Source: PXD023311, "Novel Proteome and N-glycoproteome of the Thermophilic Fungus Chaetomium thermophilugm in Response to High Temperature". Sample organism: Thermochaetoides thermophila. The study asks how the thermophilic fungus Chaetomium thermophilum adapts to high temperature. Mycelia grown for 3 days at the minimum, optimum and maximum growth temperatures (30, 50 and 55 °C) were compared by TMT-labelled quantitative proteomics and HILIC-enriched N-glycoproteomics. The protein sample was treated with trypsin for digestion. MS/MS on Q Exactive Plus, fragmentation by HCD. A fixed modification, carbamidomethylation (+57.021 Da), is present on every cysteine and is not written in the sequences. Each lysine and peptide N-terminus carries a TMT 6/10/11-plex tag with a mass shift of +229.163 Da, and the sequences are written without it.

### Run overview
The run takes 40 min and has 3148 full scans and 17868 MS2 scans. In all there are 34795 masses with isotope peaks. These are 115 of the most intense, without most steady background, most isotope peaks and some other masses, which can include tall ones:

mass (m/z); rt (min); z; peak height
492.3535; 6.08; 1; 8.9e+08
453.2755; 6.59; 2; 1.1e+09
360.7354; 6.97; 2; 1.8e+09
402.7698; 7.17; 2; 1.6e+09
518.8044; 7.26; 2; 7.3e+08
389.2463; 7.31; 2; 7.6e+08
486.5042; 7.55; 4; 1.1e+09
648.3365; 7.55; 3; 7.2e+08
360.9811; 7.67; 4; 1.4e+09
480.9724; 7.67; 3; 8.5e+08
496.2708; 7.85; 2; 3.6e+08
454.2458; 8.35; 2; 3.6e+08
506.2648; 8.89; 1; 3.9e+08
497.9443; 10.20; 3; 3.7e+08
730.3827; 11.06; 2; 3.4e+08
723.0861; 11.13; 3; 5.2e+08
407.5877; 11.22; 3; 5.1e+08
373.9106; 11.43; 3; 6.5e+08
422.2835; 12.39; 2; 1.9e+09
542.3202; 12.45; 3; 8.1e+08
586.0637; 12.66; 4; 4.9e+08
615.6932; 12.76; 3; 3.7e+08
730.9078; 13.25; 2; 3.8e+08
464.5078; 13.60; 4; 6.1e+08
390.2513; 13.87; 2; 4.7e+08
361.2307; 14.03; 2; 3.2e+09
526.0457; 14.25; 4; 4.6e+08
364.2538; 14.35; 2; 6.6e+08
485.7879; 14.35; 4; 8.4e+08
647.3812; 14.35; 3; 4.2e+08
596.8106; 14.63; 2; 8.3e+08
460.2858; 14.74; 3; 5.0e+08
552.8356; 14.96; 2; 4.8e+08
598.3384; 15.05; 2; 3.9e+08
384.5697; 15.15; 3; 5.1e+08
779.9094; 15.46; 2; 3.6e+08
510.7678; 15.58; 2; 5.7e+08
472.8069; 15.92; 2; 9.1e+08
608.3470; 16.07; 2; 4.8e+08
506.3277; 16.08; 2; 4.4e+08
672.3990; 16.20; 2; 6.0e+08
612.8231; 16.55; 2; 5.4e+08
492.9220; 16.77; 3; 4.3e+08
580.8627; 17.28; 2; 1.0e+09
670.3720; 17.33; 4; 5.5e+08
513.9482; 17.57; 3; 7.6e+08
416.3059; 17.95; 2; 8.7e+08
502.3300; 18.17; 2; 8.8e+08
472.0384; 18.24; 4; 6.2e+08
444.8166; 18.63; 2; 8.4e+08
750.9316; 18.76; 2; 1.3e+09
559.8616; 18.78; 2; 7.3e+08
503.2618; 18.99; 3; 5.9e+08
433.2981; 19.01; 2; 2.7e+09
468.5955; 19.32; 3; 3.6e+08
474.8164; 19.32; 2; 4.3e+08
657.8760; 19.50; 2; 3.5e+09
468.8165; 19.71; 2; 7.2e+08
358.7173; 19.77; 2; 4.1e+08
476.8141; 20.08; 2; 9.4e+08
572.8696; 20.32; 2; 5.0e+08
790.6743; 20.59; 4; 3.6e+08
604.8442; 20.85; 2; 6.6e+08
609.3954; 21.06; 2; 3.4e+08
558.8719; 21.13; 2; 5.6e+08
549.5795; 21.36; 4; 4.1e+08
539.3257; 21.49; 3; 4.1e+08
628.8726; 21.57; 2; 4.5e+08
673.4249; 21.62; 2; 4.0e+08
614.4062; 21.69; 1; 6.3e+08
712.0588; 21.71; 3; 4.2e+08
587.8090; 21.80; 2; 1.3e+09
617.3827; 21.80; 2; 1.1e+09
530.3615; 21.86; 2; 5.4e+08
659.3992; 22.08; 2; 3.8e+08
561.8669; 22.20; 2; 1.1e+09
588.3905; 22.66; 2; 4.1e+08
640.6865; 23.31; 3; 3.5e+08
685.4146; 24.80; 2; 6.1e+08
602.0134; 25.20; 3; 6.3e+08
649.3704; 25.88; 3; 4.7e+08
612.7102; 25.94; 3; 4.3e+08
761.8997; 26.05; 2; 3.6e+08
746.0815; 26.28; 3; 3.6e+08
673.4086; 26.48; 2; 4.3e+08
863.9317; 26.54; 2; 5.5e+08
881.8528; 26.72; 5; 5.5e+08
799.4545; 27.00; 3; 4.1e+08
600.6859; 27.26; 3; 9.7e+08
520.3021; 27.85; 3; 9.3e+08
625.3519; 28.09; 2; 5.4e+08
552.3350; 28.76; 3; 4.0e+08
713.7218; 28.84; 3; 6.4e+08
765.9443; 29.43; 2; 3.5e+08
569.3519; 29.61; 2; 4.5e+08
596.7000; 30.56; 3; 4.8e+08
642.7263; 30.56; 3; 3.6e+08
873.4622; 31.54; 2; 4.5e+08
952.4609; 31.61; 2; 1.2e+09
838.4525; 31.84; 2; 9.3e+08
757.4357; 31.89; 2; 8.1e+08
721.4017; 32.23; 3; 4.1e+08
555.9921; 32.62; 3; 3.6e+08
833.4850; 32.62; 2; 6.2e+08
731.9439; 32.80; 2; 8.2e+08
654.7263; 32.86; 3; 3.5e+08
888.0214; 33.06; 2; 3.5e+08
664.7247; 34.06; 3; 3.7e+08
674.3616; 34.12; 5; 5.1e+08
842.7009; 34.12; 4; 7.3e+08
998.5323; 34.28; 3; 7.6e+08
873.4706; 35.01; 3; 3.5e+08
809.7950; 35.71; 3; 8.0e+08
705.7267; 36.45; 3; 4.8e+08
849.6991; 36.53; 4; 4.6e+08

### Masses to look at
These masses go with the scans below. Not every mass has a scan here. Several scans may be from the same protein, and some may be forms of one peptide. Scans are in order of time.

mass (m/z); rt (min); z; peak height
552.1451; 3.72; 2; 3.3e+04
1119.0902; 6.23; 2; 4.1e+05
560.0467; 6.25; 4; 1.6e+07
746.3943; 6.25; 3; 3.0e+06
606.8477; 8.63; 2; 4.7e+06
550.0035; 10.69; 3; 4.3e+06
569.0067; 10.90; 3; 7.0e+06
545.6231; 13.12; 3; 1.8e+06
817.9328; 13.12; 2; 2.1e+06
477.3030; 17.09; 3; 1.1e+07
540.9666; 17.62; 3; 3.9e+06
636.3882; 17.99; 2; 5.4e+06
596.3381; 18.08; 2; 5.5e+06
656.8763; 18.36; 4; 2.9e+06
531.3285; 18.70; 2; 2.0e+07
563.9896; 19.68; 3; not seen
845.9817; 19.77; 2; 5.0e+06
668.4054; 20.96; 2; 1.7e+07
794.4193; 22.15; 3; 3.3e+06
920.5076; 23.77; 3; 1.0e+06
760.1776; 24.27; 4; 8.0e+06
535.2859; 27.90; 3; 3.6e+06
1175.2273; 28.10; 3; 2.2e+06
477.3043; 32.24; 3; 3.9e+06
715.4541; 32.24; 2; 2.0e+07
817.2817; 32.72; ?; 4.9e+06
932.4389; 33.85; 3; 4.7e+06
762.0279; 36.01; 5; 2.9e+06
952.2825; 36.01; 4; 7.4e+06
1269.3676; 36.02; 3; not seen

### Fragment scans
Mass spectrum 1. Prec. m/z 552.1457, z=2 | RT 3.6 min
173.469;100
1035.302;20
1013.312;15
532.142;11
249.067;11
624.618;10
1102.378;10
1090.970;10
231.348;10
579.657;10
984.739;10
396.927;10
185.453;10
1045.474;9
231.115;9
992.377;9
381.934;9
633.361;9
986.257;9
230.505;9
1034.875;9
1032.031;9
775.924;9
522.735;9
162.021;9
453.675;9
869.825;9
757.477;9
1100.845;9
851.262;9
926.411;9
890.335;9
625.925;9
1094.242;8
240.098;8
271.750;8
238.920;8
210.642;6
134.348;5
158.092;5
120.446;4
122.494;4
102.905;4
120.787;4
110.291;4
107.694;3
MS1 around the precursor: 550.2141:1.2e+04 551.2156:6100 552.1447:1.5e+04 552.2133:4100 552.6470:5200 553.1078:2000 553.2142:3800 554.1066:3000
Identified fragments: no assignments
What it could be: no peptide assigned

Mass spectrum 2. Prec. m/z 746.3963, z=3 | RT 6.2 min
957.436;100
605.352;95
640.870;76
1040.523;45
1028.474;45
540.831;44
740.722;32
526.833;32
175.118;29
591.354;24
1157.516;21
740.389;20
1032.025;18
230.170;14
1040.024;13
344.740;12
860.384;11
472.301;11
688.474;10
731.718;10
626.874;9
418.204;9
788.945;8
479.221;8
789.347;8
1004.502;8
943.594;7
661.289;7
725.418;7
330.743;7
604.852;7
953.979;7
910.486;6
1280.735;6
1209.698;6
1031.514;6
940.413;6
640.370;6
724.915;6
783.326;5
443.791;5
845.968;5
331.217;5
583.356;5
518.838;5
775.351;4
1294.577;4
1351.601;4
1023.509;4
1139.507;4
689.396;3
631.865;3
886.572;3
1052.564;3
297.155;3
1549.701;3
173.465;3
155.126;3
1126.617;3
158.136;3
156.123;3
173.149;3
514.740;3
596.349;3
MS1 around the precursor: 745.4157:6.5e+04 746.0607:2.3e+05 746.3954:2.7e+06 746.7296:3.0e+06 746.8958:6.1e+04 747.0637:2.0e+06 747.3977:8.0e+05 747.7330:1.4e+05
Identified fragments: 175.118 is y1, 418.204 is y3, 661.289 is y5, 789.347 is y6, 860.384 is y7, 957.436 is y8, 479.221 is y8++, 1028.474 is y9, 514.740 is y9++, 1157.516 is y10, 1294.577 is y11, 1351.601 is y12, 1549.701 is y14, 775.351 is y14++, 953.979 is y15++, 331.217 is b1, 688.474 is b2, 344.740 is b2++, 886.572 is b4, 443.791 is b4++, 943.594 is b5, 472.301 is b5++, 540.831 is b6++, 1209.698 is b7, 605.352 is b7++, 1280.735 is b8, 640.870 is b8++, 689.396 is b9++, 724.915 is b10++, 788.945 is b11++, 845.968 is b12++, 910.486 is b13++, 1032.025 is b15++, 940.413 is y8-NH3, 1139.507 is y10-H2O, 596.349 is b7-H2O++, 631.865 is b8-H2O++, 1023.509 is b15-NH3++, 740.389 is parent-H2O+++, 740.722 is parent-NH3+++, 297.155 is internal PAQ, 230.170 is intact tag, 725.418 is b10++ 13C
What it could be:
1. TKPTGHEAPAQNEQDR (prob. 90%)
Source protein: Putative pre-mRNA splicing factor (CTHT_0011550, G0S0X2, Chaetomium thermophilum)

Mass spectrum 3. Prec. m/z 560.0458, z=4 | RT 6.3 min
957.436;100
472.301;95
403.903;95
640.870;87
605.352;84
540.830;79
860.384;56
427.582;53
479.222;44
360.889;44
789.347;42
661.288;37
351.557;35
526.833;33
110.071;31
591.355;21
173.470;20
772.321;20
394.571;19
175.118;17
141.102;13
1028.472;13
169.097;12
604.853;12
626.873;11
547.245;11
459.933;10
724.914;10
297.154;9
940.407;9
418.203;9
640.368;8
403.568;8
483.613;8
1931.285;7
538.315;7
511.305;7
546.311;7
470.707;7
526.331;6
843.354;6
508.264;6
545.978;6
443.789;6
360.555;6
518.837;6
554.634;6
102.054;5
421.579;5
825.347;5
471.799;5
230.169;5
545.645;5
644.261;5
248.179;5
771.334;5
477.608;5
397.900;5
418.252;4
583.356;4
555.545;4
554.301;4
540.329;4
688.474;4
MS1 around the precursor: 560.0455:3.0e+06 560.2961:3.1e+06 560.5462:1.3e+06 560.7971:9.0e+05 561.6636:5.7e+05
Same neutral mass as scan 2, at another charge and at about the same time. Recurring here: scan 2's y1, y3, y5, y6, y7, y8, y8++ and y9.
Identified fragments: 175.118 is y1, 418.203 is y3, 547.245 is y4, 661.288 is y5, 789.347 is y6, 860.384 is y7, 957.436 is y8, 479.222 is y8++, 1028.472 is y9, 688.474 is b2, 443.789 is b4++, 472.301 is b5++, 540.830 is b6++, 360.889 is b6+++, 605.352 is b7++, 403.903 is b7+++, 640.870 is b8++, 427.582 is b8+++, 459.933 is b9+++, 724.914 is b10++, 483.613 is b10+++, 644.261 is y5-NH3, 771.334 is y6-H2O, 772.321 is y6-NH3, 843.354 is y7-NH3, 940.407 is y8-NH3, 470.707 is y8-NH3++, 555.545 is parent-H2O++++, 141.102 is internal AP-CO, 169.097 is internal AP, 297.154 is internal PAQ, 102.054 is E immonium, 110.071 is H immonium, 230.169 is intact tag
What it could be:
1. TKPTGHEAPAQNEQDR (prob. 99%)
Source protein: Putative pre-mRNA splicing factor (CTHT_0011550, G0S0X2, Chaetomium thermophilum)

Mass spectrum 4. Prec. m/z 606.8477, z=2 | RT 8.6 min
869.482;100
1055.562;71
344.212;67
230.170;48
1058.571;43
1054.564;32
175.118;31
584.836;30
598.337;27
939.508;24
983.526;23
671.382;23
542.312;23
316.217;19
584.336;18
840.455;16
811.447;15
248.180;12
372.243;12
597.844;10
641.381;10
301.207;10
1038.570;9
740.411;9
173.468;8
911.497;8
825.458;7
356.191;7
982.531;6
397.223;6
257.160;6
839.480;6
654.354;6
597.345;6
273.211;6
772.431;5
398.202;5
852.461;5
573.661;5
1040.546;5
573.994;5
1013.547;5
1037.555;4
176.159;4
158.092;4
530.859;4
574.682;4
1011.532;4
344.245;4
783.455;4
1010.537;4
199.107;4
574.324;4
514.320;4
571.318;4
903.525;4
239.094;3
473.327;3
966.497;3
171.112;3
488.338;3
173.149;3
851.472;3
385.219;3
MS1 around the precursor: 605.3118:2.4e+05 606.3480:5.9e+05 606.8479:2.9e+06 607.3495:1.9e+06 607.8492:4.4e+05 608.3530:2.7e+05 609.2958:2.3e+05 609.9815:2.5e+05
Identified fragments: 175.118 is y1, 574.324 is y5, 671.382 is y6, 772.431 is y7, 869.482 is y8, 344.212 is b1, 542.312 is b3, 740.411 is b5, 811.447 is b6, 939.508 is b7, 1038.570 is b8, 158.092 is y1-NH3, 257.160 is y2-NH3, 385.219 is y3-NH3, 654.354 is y6-NH3, 851.472 is y8-H2O, 852.461 is y8-NH3, 316.217 is a1, 514.320 is a3, 783.455 is a6, 597.844 is parent-H2O++, 598.337 is parent-NH3++, 171.112 is internal PT-CO, 199.107 is internal PT, 398.202 is internal PTAQ, 230.170 is intact tag
What it could be:
1. NPTPTAQVR (prob. 99%)
Source protein: Putative sequence-specific DNA binding protein (CTHT_0069620, G0SHD3, Chaetomium thermophilum)

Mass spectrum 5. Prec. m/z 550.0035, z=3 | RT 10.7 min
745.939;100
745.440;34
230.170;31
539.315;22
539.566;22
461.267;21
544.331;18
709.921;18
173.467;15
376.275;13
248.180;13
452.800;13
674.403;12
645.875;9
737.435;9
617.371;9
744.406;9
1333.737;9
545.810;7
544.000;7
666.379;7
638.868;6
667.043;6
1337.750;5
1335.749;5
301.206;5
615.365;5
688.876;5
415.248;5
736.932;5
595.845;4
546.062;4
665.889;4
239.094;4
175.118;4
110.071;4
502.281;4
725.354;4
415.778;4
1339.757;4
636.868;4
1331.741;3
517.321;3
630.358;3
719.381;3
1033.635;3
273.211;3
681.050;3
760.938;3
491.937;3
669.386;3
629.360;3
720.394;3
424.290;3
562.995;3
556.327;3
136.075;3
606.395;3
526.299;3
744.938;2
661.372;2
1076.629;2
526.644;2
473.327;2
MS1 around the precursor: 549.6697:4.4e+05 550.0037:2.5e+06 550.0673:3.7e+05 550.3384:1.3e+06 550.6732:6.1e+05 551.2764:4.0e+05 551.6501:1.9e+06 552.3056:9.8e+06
Identified fragments: 376.275 is y1, 424.290 is y3++, 452.800 is y4++, 1033.635 is y5, 517.321 is y5++, 674.403 is y8++, 301.206 is b1, 415.248 is b2, 502.281 is b3, 615.365 is b4, 744.406 is b5, 636.868 is b8++, 415.778 is y3-NH3++, 665.889 is y8-NH3++, 273.211 is a1, 544.000 is parent-H2O+++, 544.331 is parent-NH3+++, 230.170 is intact tag
What it could be:
1. ANSIEGNKK (prob. 99%)
Source protein: NFACT RNA-binding domain-containing protein (CTHT_0002520, G0RZC9, Chaetomium thermophilum)

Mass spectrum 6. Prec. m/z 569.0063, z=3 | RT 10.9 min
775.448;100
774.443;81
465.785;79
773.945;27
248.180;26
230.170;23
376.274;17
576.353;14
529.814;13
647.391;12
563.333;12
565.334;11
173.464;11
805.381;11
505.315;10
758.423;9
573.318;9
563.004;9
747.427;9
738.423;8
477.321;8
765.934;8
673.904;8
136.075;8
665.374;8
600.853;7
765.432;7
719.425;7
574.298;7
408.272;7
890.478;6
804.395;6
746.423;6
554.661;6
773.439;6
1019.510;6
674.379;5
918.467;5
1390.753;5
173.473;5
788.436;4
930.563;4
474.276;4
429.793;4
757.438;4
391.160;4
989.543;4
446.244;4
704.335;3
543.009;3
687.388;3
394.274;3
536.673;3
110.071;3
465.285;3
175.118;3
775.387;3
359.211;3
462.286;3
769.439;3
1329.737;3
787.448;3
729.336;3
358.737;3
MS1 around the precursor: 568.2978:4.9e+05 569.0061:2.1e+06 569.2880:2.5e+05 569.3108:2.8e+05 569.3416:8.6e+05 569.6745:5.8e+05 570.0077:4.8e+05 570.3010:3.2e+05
Identified fragments: 376.274 is y1, 505.315 is y2, 576.353 is y3, 647.391 is y4, 775.448 is y5, 890.478 is y6, 989.543 is y7, 673.904 is y8++, 359.211 is b1, 358.737 is b2++, 408.272 is b3++, 930.563 is b4, 465.785 is b4++, 529.814 is b5++, 565.334 is b6++, 600.853 is b7++, 1329.737 is b8, 665.374 is b8++, 757.438 is y5-H2O, 758.423 is y5-NH3, 563.004 is parent-H2O+++, 563.333 is parent-NH3+++, 230.170 is intact tag
What it could be:
1. EKVDQAAEK (prob. 99%)
Source protein: non-specific serine/threonine protein kinase (CTHT_0023200, G0S4Q9, Chaetomium thermophilum)

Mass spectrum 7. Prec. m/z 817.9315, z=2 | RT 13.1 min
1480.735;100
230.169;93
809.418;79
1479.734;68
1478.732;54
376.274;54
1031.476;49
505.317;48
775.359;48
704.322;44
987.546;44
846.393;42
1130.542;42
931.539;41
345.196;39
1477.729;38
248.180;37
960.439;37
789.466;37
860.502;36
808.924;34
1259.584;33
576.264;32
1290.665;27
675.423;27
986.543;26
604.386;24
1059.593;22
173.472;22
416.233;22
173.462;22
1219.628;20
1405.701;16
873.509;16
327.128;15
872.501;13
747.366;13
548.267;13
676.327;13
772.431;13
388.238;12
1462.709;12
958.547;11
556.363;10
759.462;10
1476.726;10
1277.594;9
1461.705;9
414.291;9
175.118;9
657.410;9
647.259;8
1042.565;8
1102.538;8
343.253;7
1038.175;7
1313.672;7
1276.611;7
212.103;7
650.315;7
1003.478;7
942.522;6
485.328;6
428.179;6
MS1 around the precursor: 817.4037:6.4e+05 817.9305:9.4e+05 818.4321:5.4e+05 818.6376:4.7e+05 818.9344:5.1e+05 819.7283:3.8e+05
Identified fragments: 376.274 is y1, 505.317 is y2, 604.386 is y3, 675.423 is y4, 789.466 is y5, 860.502 is y6, 931.539 is y7, 1059.593 is y8, 1219.628 is y9, 1290.665 is y10, 345.196 is b1, 416.233 is b2, 576.264 is b3, 704.322 is b4, 775.359 is b5, 846.393 is b6, 960.439 is b7, 1031.476 is b8, 1130.542 is b9, 1259.584 is b10, 657.410 is y4-H2O, 1042.565 is y8-NH3, 388.238 is a2, 548.267 is a3, 676.327 is a4, 747.366 is a5, 1003.478 is a8, 808.924 is parent-H2O++, 809.418 is parent-NH3++, 230.169 is intact tag
What it could be:
1. DACQAANAVEK (prob. 99%)
Source protein: Uncharacterized protein (CTHT_0054330, G0SBP7, Chaetomium thermophilum)

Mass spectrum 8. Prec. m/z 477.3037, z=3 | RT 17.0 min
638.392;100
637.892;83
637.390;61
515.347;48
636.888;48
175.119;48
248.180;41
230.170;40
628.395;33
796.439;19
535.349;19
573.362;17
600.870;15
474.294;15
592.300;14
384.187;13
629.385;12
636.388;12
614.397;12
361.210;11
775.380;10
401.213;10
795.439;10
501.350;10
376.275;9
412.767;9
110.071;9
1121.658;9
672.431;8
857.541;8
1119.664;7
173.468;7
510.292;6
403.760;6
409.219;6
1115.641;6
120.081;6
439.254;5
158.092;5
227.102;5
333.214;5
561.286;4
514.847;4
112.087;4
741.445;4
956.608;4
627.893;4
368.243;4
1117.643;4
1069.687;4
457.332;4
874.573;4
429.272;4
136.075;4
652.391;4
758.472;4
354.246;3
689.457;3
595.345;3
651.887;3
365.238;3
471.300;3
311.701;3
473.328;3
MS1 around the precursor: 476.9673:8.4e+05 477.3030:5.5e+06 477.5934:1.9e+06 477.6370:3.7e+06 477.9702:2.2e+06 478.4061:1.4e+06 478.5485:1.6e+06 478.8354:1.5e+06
Identified fragments: 175.119 is y1, 401.213 is y3, 758.472 is y4, 857.541 is y5, 429.272 is y5++, 956.608 is y6, 1069.687 is y7, 535.349 is y7++, 361.210 is b1, 474.294 is b2, 573.362 is b3, 672.431 is b4, 515.347 is b5++, 628.395 is b7++, 158.092 is y1-NH3, 384.187 is y3-NH3, 741.445 is y4-NH3, 333.214 is a1, 471.300 is parent-H2O+++, 112.087 is R-NH3 immonium, 230.170 is intact tag
What it could be:
1. MLVVKPER (prob. 99%)
Source protein: Uncharacterized protein (CTHT_0054330, G0SBP7, Chaetomium thermophilum)

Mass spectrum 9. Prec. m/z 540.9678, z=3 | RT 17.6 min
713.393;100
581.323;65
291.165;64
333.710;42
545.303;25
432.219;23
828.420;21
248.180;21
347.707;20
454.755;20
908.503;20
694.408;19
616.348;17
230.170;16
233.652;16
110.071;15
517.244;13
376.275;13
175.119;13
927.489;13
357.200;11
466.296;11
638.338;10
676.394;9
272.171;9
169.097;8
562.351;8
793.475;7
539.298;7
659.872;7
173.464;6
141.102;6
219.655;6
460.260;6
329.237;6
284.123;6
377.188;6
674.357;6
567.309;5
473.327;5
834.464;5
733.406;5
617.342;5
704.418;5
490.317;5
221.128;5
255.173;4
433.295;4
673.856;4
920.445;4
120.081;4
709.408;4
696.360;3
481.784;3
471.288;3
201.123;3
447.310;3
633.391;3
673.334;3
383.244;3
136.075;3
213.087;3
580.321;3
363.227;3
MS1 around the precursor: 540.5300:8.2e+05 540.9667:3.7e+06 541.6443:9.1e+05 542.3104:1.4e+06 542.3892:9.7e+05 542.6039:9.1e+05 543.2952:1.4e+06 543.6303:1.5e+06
Identified fragments: 175.119 is y1, 432.219 is y4, 545.303 is y5, 713.393 is y7, 357.200 is y7++, 828.420 is y8, 927.489 is y9, 329.237 is b1, 466.296 is b2, 233.652 is b2++, 581.323 is b3, 291.165 is b3++, 694.408 is b4, 347.707 is b4++, 793.475 is b5, 908.503 is b6, 454.755 is b6++, 696.360 is y7-NH3, 676.394 is b4-H2O, 141.102 is internal PA-CO, 169.097 is internal PA, 213.087 is internal DP, 284.123 is internal DPA, 110.071 is H immonium, 230.170 is intact tag
What it could be:
1. VHDIVDPALGAER (prob. 99%)
Source protein: Putative transporter protein (CTHT_0004530, G0RXW5, Chaetomium thermophilum)

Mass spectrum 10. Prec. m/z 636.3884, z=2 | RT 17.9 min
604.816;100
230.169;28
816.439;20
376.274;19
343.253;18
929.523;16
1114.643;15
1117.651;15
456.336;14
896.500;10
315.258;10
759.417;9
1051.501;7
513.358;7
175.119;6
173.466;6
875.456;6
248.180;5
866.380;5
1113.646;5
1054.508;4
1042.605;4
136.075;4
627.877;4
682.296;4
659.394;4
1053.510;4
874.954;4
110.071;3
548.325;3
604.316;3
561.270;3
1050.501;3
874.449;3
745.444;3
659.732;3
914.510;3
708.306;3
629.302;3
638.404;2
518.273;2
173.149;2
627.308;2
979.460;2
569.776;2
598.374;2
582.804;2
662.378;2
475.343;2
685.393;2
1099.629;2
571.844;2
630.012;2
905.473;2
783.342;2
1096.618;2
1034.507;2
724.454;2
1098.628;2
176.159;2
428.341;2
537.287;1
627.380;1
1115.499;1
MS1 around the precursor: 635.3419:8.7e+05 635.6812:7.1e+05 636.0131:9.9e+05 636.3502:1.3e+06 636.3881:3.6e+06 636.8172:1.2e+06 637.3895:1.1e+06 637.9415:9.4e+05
Identified fragments: 376.274 is y1, 548.325 is y3, 759.417 is y5, 816.439 is y6, 929.523 is y7, 343.253 is b1, 456.336 is b2, 513.358 is b3, 724.454 is b5, 896.500 is b7, 315.258 is a1, 428.341 is a2, 627.380 is parent-H2O++, 627.877 is parent-NH3++, 230.169 is intact tag
What it could be:
1. LLGPNGDK (prob. 99%)
Source protein: Ribonuclease III-like protein (CTHT_0050320, G0SCV2, Chaetomium thermophilum)

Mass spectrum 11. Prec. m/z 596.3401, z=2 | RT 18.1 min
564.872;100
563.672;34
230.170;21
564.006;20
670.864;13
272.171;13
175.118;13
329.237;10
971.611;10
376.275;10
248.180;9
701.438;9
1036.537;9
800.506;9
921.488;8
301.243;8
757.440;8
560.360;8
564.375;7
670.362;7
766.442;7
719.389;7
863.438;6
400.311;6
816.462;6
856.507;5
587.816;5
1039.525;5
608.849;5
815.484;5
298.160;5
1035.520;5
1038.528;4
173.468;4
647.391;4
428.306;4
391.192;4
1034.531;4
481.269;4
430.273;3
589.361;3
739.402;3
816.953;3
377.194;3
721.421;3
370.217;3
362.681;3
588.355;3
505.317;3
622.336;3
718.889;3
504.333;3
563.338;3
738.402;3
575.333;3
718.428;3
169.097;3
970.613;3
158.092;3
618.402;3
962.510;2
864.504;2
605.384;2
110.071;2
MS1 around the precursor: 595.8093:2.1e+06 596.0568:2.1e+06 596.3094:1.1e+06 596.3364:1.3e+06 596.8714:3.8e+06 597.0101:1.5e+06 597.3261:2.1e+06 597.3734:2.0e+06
Identified fragments: 175.118 is y1, 377.194 is y3, 863.438 is y8, 329.237 is b1, 588.355 is b4, 701.438 is b5, 815.484 is b6, 158.092 is y1-NH3, 301.243 is a1, 560.360 is a4, 230.170 is intact tag
What it could be:
1. VSTALNMAR (prob. 90%)
Source protein: DNA-directed RNA polymerase subunit (CTHT_0058480, G0SCU7, Chaetomium thermophilum)

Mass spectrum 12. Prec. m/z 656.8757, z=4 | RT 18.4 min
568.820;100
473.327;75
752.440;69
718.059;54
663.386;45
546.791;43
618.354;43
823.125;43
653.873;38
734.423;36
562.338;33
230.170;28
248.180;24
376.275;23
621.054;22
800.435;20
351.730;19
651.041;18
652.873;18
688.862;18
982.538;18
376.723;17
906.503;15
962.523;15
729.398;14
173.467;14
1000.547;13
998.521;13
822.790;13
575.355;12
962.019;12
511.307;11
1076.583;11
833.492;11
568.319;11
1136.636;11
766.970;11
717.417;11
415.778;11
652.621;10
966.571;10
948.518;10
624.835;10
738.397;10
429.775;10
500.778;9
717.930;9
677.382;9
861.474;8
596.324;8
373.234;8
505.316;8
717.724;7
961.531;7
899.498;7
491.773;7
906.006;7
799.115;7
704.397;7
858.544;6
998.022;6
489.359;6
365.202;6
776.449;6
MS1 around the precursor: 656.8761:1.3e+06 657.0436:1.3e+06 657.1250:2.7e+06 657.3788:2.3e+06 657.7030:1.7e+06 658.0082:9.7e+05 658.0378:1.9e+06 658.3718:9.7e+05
Identified fragments: 376.275 is y1, 473.327 is y2, 575.355 is y6++, 962.019 is y14++, 351.730 is b2++, 546.791 is b6++, 596.324 is b7++, 624.835 is b8++, 688.862 is b9++, 738.397 is b10++, 1076.583 is b14++, 718.059 is b14+++, 729.398 is b10-H2O++, 652.621 is parent-NH3++++, 677.382 is internal GFKD, 230.170 is intact tag, 652.873 is parent-NH3++++ 13C, 962.523 is y14++ 13C
What it could be:
1. KDGSMDVGQVGFKDPK (prob. 99%)
Source protein: NFACT RNA-binding domain-containing protein (CTHT_0002520, G0RZC9, Chaetomium thermophilum)

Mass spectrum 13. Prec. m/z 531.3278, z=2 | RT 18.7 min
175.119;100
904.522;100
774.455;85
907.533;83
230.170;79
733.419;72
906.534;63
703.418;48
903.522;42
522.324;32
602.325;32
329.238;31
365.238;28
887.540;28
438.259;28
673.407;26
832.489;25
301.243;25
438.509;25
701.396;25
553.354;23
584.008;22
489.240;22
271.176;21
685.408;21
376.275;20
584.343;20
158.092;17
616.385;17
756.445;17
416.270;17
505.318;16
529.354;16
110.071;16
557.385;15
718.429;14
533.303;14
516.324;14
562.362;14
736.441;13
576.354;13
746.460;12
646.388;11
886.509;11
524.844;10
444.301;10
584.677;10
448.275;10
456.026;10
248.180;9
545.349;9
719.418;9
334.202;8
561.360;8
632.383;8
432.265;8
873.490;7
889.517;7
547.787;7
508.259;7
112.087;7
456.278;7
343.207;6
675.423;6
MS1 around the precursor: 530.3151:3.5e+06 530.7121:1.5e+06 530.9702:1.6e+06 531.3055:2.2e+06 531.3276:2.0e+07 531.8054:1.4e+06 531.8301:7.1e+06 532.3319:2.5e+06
Identified fragments: 175.119 is y1, 533.303 is y5, 646.388 is y6, 733.419 is y7, 329.238 is b1, 416.270 is b2, 529.354 is b3, 616.385 is b4, 703.418 is b5, 774.455 is b6, 887.540 is b7, 158.092 is y1-NH3, 271.176 is y2-NH3, 685.408 is b5-H2O, 756.445 is b6-H2O, 301.243 is a1, 675.423 is a5, 746.460 is a6, 522.324 is parent-H2O++, 112.087 is R-NH3 immonium, 230.170 is intact tag
What it could be:
1. VSISSALR (prob. 99%)
Source protein: Putative pre-mRNA splicing factor (CTHT_0011550, G0S0X2, Chaetomium thermophilum)

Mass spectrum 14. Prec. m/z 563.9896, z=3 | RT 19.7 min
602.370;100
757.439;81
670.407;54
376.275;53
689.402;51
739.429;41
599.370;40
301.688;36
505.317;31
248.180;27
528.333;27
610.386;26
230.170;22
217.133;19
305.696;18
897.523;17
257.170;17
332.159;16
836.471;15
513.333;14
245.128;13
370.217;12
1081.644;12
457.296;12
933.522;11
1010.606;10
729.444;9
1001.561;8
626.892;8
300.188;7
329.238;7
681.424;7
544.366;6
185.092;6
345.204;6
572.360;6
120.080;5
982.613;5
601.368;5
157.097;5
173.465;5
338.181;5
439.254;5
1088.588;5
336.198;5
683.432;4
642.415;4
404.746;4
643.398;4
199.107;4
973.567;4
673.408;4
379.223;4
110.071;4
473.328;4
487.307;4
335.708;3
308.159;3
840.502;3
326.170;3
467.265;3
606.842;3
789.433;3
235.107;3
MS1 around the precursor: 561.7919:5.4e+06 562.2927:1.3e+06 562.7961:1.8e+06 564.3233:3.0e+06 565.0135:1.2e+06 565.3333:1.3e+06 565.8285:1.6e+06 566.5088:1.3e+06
Identified fragments: 376.275 is y1, 505.317 is y2, 602.370 is y3, 301.688 is y3++, 689.402 is y4, 345.204 is y4++, 836.471 is y5, 933.522 is y6, 467.265 is y6++, 329.238 is b1, 457.296 is b2, 528.333 is b3, 599.370 is b4, 670.407 is b5, 757.439 is b6, 1001.561 is b8, 1088.588 is b9, 487.307 is y2-H2O, 336.198 is y4-H2O++, 739.429 is b6-H2O, 642.415 is a5, 729.444 is a6, 973.567 is a8, 157.097 is internal SP-CO, 185.092 is internal SP, 217.133 is internal PF-CO, 235.107 is internal FS, 245.128 is internal PF, 332.159 is internal SPF, 120.080 is F immonium, 230.170 is intact tag
What it could be:
1. VQAAASPFSPEK (prob. 99%)
Source protein: Short chain dehydrogenase-like protein (CTHT_0014840, G0S1U4, Chaetomium thermophilum)

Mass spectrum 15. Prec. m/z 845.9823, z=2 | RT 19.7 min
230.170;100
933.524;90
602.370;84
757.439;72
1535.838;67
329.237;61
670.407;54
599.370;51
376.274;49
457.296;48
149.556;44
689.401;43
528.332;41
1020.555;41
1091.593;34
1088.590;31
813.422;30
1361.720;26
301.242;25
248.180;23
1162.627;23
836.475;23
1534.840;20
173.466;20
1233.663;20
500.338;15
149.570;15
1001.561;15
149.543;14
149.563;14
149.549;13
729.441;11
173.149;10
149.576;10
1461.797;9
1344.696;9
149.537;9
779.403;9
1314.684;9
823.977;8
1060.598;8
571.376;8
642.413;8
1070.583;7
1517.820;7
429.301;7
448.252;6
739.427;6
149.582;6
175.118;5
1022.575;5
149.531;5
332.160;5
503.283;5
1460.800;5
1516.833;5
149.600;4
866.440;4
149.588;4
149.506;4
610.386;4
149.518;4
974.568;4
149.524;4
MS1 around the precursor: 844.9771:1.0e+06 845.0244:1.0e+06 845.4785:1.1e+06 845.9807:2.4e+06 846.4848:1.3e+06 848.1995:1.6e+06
Identified fragments: 376.274 is y1, 602.370 is y3, 689.401 is y4, 836.475 is y5, 933.524 is y6, 1020.555 is y7, 1091.593 is y8, 1162.627 is y9, 1233.663 is y10, 1361.720 is y11, 329.237 is b1, 457.296 is b2, 528.332 is b3, 599.370 is b4, 670.407 is b5, 757.439 is b6, 1001.561 is b8, 1088.590 is b9, 1314.684 is b11, 1344.696 is y11-NH3, 739.427 is b6-H2O, 1070.583 is b9-H2O, 301.242 is a1, 429.301 is a2, 500.338 is a3, 571.376 is a4, 642.413 is a5, 729.441 is a6, 1060.598 is a9, 332.160 is internal SPF, 230.170 is intact tag
What it could be:
1. VQAAASPFSPEK picked at isotope +1 (prob. 99%)
Source protein: Short chain dehydrogenase-like protein (CTHT_0014840, G0S1U4, Chaetomium thermophilum)

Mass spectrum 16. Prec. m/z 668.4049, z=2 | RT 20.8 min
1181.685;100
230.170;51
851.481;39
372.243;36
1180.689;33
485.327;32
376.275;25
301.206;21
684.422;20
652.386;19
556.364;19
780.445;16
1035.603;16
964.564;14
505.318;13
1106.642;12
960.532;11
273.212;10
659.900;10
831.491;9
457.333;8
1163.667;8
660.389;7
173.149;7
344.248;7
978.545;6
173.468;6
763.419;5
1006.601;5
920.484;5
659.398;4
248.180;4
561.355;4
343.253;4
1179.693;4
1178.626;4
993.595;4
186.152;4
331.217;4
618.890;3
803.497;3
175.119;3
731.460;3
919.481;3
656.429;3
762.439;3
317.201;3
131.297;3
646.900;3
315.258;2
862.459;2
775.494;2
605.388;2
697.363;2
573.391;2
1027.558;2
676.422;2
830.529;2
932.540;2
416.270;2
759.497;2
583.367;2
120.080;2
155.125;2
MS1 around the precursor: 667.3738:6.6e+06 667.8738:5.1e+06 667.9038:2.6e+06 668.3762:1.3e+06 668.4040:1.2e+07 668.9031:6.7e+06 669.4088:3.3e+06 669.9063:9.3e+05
Identified fragments: 376.275 is y1, 505.318 is y2, 652.386 is y3, 780.445 is y4, 851.481 is y5, 964.564 is y6, 1035.603 is y7, 301.206 is b1, 372.243 is b2, 485.327 is b3, 556.364 is b4, 684.422 is b5, 831.491 is b6, 960.532 is b7, 762.439 is y4-H2O, 763.419 is y4-NH3, 273.212 is a1, 344.248 is a2, 457.333 is a3, 656.429 is a5, 803.497 is a6, 932.540 is a7, 659.398 is parent-H2O++, 120.080 is F immonium, 230.170 is intact tag
What it could be:
1. AAIAQFEK (prob. 99%)
Source protein: Short chain dehydrogenase-like protein (CTHT_0014840, G0S1U4, Chaetomium thermophilum)

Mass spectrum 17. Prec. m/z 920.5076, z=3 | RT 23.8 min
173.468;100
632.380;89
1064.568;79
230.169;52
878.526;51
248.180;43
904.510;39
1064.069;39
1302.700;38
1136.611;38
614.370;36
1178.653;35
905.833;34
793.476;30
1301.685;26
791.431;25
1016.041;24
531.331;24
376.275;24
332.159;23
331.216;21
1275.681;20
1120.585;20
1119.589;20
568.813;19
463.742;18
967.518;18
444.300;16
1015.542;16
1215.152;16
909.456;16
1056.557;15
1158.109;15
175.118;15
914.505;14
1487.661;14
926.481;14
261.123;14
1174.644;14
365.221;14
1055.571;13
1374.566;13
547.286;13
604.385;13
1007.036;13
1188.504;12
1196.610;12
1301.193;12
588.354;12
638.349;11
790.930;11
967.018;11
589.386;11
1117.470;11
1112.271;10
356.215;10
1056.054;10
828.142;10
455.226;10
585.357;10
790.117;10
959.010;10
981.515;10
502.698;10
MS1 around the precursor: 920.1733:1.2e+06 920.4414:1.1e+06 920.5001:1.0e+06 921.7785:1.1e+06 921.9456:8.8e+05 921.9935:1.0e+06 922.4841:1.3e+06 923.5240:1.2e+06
Identified fragments: 175.118 is y1, 926.481 is y8, 463.742 is y8++, 1136.611 is y10, 568.813 is y10++, 790.930 is y14++, 967.018 is y18++, 1015.542 is y19++, 1064.069 is y20++, 1158.109 is y22++, 331.216 is b1, 444.300 is b2, 531.331 is b3, 632.380 is b4, 1178.653 is b10, 909.456 is y8-NH3, 455.226 is y8-NH3++, 1119.589 is y10-NH3, 1007.036 is y19-NH3++, 614.370 is b4-H2O, 604.385 is a4, 914.505 is parent-NH3+++, 332.159 is internal PYA, 547.286 is internal PPPPGT, 230.169 is intact tag, 791.431 is y14++ 13C, 967.518 is y18++ 13C, 1016.041 is y19++ 13C, 1064.568 is y20++ 13C, 1120.585 is y10-NH3 13C
What it could be:
1. TISTPPPPGTPYALPIPGTERPNR picked at isotope +1 (prob. 90%)
Source protein: Long-chain fatty acid CoA ligase-like protein (CTHT_0008560, G0S032, Chaetomium thermophilum)

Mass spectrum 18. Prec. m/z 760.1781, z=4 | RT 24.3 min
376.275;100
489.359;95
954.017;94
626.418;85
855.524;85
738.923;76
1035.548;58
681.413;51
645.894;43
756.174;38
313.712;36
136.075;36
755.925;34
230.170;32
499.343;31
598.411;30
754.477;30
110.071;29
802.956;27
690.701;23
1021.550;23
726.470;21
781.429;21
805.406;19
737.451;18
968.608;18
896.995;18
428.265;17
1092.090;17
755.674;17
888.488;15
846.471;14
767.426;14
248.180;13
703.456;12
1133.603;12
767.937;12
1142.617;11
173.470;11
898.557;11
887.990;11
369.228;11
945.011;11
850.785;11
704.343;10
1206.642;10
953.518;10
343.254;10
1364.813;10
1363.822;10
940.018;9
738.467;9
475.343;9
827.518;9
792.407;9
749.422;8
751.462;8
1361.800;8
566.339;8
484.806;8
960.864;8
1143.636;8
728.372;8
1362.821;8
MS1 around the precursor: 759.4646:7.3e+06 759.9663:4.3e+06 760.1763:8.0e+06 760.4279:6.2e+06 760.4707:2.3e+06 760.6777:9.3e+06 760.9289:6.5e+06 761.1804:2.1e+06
Identified fragments: 376.275 is y1, 489.359 is y2, 626.418 is y3, 313.712 is y3++, 754.477 is y4, 855.524 is y5, 428.265 is y5++, 968.608 is y6, 484.806 is y6++, 737.451 is y4-NH3, 369.228 is y4-NH3++, 755.674 is parent-H2O++++, 755.925 is parent-NH3++++, 110.071 is H immonium, 230.170 is intact tag, 756.174 is parent-NH3++++ 13C
What it could be:
1. AIAAGNVAWVGMLSSLSPDITQHLK (prob. 90%)
Source protein: Mediator of RNA polymerase II transcription subunit 12 (CTHT_0013970, G0S1K9, Chaetomium thermophilum)

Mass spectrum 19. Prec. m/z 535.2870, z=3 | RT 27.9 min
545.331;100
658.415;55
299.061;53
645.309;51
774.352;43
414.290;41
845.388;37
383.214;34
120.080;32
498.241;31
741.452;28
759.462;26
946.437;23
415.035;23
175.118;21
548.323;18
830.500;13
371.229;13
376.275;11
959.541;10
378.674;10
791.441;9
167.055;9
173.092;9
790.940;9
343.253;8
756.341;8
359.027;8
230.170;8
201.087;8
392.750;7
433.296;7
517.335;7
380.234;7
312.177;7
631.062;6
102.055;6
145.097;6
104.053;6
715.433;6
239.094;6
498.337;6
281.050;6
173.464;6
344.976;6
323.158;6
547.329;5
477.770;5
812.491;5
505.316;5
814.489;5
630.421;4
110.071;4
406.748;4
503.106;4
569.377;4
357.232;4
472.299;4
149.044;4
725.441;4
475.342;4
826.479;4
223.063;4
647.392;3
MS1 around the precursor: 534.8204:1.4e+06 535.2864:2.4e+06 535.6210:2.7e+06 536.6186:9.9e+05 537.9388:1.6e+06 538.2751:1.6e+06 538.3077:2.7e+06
Identified fragments: 175.118 is y1, 312.177 is y2, 383.214 is y3, 498.241 is y4, 645.309 is y5, 323.158 is y5++, 774.352 is y6, 845.388 is y7, 946.437 is y8, 343.253 is b1, 414.290 is b2, 545.331 is b3, 658.415 is b4, 759.462 is b5, 830.500 is b6, 959.541 is b7, 756.341 is y6-H2O, 378.674 is y6-H2O++, 741.452 is b5-H2O, 812.491 is b6-H2O, 517.335 is a3, 630.421 is a4, 145.097 is internal TA-CO, 173.092 is internal TA, 201.087 is internal AE, 102.055 is E immonium, 104.053 is M immonium, 110.071 is H immonium, 120.080 is F immonium, 230.170 is intact tag
What it could be:
1. IAMLTAEFDAHR (prob. 99%)
Source protein: Putative nuclear fusion protein (CTHT_0053160, G0SDV8, Chaetomium thermophilum)

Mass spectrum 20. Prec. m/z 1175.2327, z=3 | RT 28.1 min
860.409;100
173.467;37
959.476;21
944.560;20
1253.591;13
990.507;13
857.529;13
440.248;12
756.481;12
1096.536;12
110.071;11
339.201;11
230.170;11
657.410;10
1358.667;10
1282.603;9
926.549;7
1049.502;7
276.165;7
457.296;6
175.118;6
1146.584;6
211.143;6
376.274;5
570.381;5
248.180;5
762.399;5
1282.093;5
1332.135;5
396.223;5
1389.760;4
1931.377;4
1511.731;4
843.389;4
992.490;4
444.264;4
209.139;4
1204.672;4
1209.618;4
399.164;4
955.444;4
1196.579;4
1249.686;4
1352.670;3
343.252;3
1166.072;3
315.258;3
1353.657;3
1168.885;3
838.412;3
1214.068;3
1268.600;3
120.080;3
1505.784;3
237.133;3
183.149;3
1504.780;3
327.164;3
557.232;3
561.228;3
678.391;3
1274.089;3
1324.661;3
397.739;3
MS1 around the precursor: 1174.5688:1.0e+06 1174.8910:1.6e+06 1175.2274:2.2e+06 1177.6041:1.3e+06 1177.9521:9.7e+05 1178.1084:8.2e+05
Identified fragments: 175.118 is y1, 276.165 is y2, 860.409 is y7, 959.476 is y8, 1096.536 is y9, 1209.618 is y10, 343.252 is b1, 457.296 is b2, 570.381 is b3, 657.410 is b4, 756.481 is b5, 857.529 is b6, 944.560 is b7, 1204.672 is b9, 1389.760 is b11, 1504.780 is b12, 1282.093 is b21++, 843.389 is y7-NH3, 926.549 is b7-H2O, 315.258 is a1, 1168.885 is parent-NH3+++, 209.139 is internal HV-CO, 237.133 is internal HV, 327.164 is internal PQT, 561.228 is internal PYNAD, 110.071 is H immonium, 120.080 is F immonium, 230.170 is intact tag, 1282.603 is b21++ 13C, 1505.784 is b12 13C
What it could be:
1. LNLSVTSPYNADFDGDEMNLHVPQTEETR picked at isotope +2 (prob. 70%)
2. LNLSVTSPYNADFDGDEMN(+0.98)LHVPQTEETR picked at isotope +1 (prob. 25%)
Source protein: DNA-directed RNA polymerase subunit (CTHT_0058480, G0SCU7, Chaetomium thermophilum)

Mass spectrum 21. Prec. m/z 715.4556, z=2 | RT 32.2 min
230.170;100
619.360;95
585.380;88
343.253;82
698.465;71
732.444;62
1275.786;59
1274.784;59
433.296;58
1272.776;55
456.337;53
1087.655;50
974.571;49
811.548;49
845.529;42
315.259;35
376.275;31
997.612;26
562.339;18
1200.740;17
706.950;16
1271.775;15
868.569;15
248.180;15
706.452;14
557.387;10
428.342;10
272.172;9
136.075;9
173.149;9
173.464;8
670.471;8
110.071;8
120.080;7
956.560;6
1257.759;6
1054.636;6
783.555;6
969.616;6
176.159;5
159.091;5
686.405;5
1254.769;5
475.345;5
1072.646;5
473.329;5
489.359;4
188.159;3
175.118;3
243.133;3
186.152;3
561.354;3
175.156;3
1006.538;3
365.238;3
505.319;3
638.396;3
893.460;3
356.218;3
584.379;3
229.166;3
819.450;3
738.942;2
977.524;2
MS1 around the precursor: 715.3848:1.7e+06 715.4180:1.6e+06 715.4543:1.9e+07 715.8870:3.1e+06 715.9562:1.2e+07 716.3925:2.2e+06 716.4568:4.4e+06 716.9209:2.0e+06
Identified fragments: 376.275 is y1, 433.296 is y2, 562.339 is y3, 619.360 is y4, 732.444 is y5, 845.529 is y6, 974.571 is y7, 1087.655 is y8, 343.253 is b1, 456.337 is b2, 585.380 is b3, 698.465 is b4, 811.548 is b5, 868.569 is b6, 997.612 is b7, 1054.636 is b8, 956.560 is y7-H2O, 315.259 is a1, 428.342 is a2, 557.387 is a3, 670.471 is a4, 783.555 is a5, 969.616 is a7, 706.452 is parent-H2O++, 243.133 is internal IE, 356.218 is internal IEL, 230.170 is intact tag, 706.950 is parent-H2O++ 13C
What it could be:
1. LIELLGEGK (prob. 99%)
Source protein: Mitochondrial import inner membrane translocase subunit Tim21 (CTHT_0038810, G0S3T8, Chaetomium thermophilum)

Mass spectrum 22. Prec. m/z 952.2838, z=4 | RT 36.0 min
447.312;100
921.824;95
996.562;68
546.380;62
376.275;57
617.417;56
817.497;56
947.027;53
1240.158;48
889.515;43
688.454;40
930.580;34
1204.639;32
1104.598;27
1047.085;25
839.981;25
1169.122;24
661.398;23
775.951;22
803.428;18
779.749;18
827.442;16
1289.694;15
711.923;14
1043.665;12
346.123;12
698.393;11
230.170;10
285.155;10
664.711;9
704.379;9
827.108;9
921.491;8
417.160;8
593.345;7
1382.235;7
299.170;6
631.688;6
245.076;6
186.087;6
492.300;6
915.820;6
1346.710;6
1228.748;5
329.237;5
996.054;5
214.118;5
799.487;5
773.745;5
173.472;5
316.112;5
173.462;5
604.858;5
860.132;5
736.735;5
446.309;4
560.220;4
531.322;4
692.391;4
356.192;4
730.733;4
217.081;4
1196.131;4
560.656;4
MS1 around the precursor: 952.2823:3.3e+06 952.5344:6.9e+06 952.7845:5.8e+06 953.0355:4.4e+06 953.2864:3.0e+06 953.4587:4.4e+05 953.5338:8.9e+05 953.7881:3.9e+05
Identified fragments: 376.275 is y1, 447.312 is y2, 546.380 is y3, 617.417 is y4, 688.454 is y5, 817.497 is y6, 930.580 is y7, 1043.665 is y8, 1228.748 is y10, 329.237 is b1, 492.300 is b2, 704.379 is b4, 531.322 is b5++, 604.858 is b6++, 661.398 is b7++, 711.923 is b8++, 775.951 is b9++, 839.981 is b10++, 889.515 is b11++, 947.027 is b12++, 996.562 is b13++, 1047.085 is b14++, 1104.598 is b15++, 1169.122 is b16++, 1204.639 is b17++, 1240.158 is b18++, 1289.694 is b19++, 1346.710 is b20++, 1382.235 is b21++, 799.487 is y6-H2O, 1196.131 is b17-NH3++, 186.087 is internal NA, 214.118 is internal VN, 217.081 is internal TD, 245.076 is internal DE, 285.155 is internal AVN, 299.170 is internal NAL, 316.112 is internal DEA, 346.123 is internal TDE, 356.192 is internal QQV, 417.160 is internal TDEA, 230.170 is intact tag
What it could be:
1. VYPDKFLTQQVDVTDEAAVNALIEAAVAK (prob. 99%)
Source protein: Short chain dehydrogenase-like protein (CTHT_0014840, G0S1U4, Chaetomium thermophilum)

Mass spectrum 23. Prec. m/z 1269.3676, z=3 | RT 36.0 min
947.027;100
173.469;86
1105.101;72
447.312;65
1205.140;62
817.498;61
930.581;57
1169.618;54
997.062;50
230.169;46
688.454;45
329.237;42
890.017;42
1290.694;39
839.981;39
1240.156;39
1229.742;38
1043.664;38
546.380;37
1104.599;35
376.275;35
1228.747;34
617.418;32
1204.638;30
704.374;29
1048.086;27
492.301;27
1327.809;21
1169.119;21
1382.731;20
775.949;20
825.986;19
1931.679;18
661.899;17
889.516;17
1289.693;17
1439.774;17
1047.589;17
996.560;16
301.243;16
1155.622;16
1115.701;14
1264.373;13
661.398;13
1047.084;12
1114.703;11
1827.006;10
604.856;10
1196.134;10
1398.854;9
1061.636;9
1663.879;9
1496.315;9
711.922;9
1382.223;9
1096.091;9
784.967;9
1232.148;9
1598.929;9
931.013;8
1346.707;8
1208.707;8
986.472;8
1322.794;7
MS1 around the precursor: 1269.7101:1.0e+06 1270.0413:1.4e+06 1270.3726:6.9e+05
The same neutral mass as scan 22, at another charge and at about the same time. Shared peaks include that scan's y2, y3, y4, y5, y6, y7, y8 and y10.
Identified fragments: 376.275 is y1, 447.312 is y2, 546.380 is y3, 617.418 is y4, 688.454 is y5, 817.498 is y6, 930.581 is y7, 1043.664 is y8, 1114.703 is y9, 1228.747 is y10, 1327.809 is y11, 1398.854 is y12, 1598.929 is y14, 329.237 is b1, 492.301 is b2, 704.374 is b4, 1061.636 is b5, 1208.707 is b6, 604.856 is b6++, 661.398 is b7++, 711.922 is b8++, 775.949 is b9++, 839.981 is b10++, 889.516 is b11++, 947.027 is b12++, 996.560 is b13++, 1047.084 is b14++, 1104.599 is b15++, 1169.119 is b16++, 1204.638 is b17++, 1240.156 is b18++, 1289.693 is b19++, 1346.707 is b20++, 1382.223 is b21++, 1290.694 is y23-H2O++, 1096.091 is b15-NH3++, 1196.134 is b17-NH3++, 301.243 is a1, 230.169 is intact tag, 661.899 is b7++ 13C, 1047.589 is b14++ 13C, 1048.086 is b14++ 13C2, 1105.101 is b15++ 13C, 1115.701 is y9 13C, 1169.618 is b16++ 13C, 1205.140 is b17++ 13C, 1229.742 is y10 13C, 1382.731 is b21++ 13C
What it could be:
1. VYPDKFLTQQVDVTDEAAVNALIEAAVAK (prob. 90%)
Source protein: Short chain dehydrogenase-like protein (CTHT_0014840, G0S1U4, Chaetomium thermophilum)

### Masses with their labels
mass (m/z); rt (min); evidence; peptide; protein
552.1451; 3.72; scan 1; no label; -
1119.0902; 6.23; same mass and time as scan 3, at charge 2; TKPTGHEAPAQNEQDR; Putative pre-mRNA splicing factor (G0S0X2)
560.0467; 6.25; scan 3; TKPTGHEAPAQNEQDR; Putative pre-mRNA splicing factor (G0S0X2)
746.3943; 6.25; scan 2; TKPTGHEAPAQNEQDR; Putative pre-mRNA splicing factor (G0S0X2)
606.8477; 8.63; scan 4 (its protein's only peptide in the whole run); NPTPTAQVR; Putative sequence-specific DNA binding protein (G0SHD3) (rests on one peptide)
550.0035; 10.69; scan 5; ANSIEGNKK; NFACT RNA-binding domain-containing protein (G0RZC9)
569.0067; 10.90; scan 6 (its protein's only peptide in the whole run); EKVDQAAEK; non-specific serine/threonine protein kinase (G0S4Q9) (rests on one peptide)
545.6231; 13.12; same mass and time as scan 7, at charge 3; DACQAANAVEK; Uncharacterized protein (G0SBP7)
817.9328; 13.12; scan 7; DACQAANAVEK; Uncharacterized protein (G0SBP7)
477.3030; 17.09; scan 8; MLVVKPER; Uncharacterized protein (G0SBP7)
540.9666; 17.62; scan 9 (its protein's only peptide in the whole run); VHDIVDPALGAER; Putative transporter protein (G0RXW5) (rests on one peptide)
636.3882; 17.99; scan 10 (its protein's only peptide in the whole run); LLGPNGDK; Ribonuclease III-like protein (G0SCV2) (rests on one peptide)
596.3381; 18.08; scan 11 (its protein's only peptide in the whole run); VSTALNMAR; DNA-directed RNA polymerase subunit (G0SCU7) (rests on one peptide)
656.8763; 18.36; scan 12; KDGSMDVGQVGFKDPK; NFACT RNA-binding domain-containing protein (G0RZC9)
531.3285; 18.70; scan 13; VSISSALR; Putative pre-mRNA splicing factor (G0S0X2)
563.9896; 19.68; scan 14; VQAAASPFSPEK; Short chain dehydrogenase-like protein (G0S1U4)
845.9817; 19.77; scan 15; VQAAASPFSPEK picked at isotope +1; Short chain dehydrogenase-like protein (G0S1U4)
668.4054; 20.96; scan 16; AAIAQFEK; Short chain dehydrogenase-like protein (G0S1U4)
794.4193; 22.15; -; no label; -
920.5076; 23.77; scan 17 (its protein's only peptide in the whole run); TISTPPPPGTPYALPIPGTERPNR picked at isotope +1; Long-chain fatty acid CoA ligase-like protein (G0S032) (rests on one peptide)
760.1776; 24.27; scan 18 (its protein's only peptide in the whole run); AIAAGNVAWVGMLSSLSPDITQHLK; Mediator of RNA polymerase II transcription subunit 12 (G0S1K9) (rests on one peptide)
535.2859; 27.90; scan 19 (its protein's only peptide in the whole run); IAMLTAEFDAHR; Putative nuclear fusion protein (G0SDV8) (rests on one peptide)
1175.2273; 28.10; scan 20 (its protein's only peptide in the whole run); LNLSVTSPYNADFDGDEMNLHVPQTEETR picked at isotope +2 (uncertain); DNA-directed RNA polymerase subunit (G0SCU7) (rests on one peptide)
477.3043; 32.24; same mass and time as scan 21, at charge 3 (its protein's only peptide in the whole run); LIELLGEGK; Mitochondrial import inner membrane translocase subunit Tim21 (G0S3T8) (rests on one peptide)
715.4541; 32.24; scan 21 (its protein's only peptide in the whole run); LIELLGEGK; Mitochondrial import inner membrane translocase subunit Tim21 (G0S3T8) (rests on one peptide)
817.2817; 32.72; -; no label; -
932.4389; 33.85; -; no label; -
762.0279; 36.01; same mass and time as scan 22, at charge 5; VYPDKFLTQQVDVTDEAAVNALIEAAVAK; Short chain dehydrogenase-like protein (G0S1U4)
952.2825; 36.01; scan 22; VYPDKFLTQQVDVTDEAAVNALIEAAVAK; Short chain dehydrogenase-like protein (G0S1U4)
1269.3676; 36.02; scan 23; VYPDKFLTQQVDVTDEAAVNALIEAAVAK; Short chain dehydrogenase-like protein (G0S1U4)

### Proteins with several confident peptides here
- Scans 2, 3 and 13: 2 peptides of Putative pre-mRNA splicing factor (CTHT_0011550, G0S0X2, Chaetomium thermophilum). These scans cover residues 298-305 and 364-379 of its 534 residues.
- Scans 5 and 12: 2 peptides of NFACT RNA-binding domain-containing protein (CTHT_0002520, G0RZC9, Chaetomium thermophilum). These scans cover residues 62-70 and 85-100 of its 199 residues.
- Scans 7 and 8: 2 peptides of Uncharacterized protein (CTHT_0054330, G0SBP7, Chaetomium thermophilum). These scans cover residues 148-158 and 526-533 of its 672 residues.
- Scans 11 and 20: 2 peptides of DNA-directed RNA polymerase subunit (CTHT_0058480, G0SCU7, Chaetomium thermophilum). These scans cover residues 485-513 and 734-742 of its 1756 residues.
- Scans 14, 15, 16, 22 and 23: 3 peptides of Short chain dehydrogenase-like protein (CTHT_0014840, G0S1U4, Chaetomium thermophilum). These scans cover residues 53-81, 126-133 and 212-223 of its 260 residues.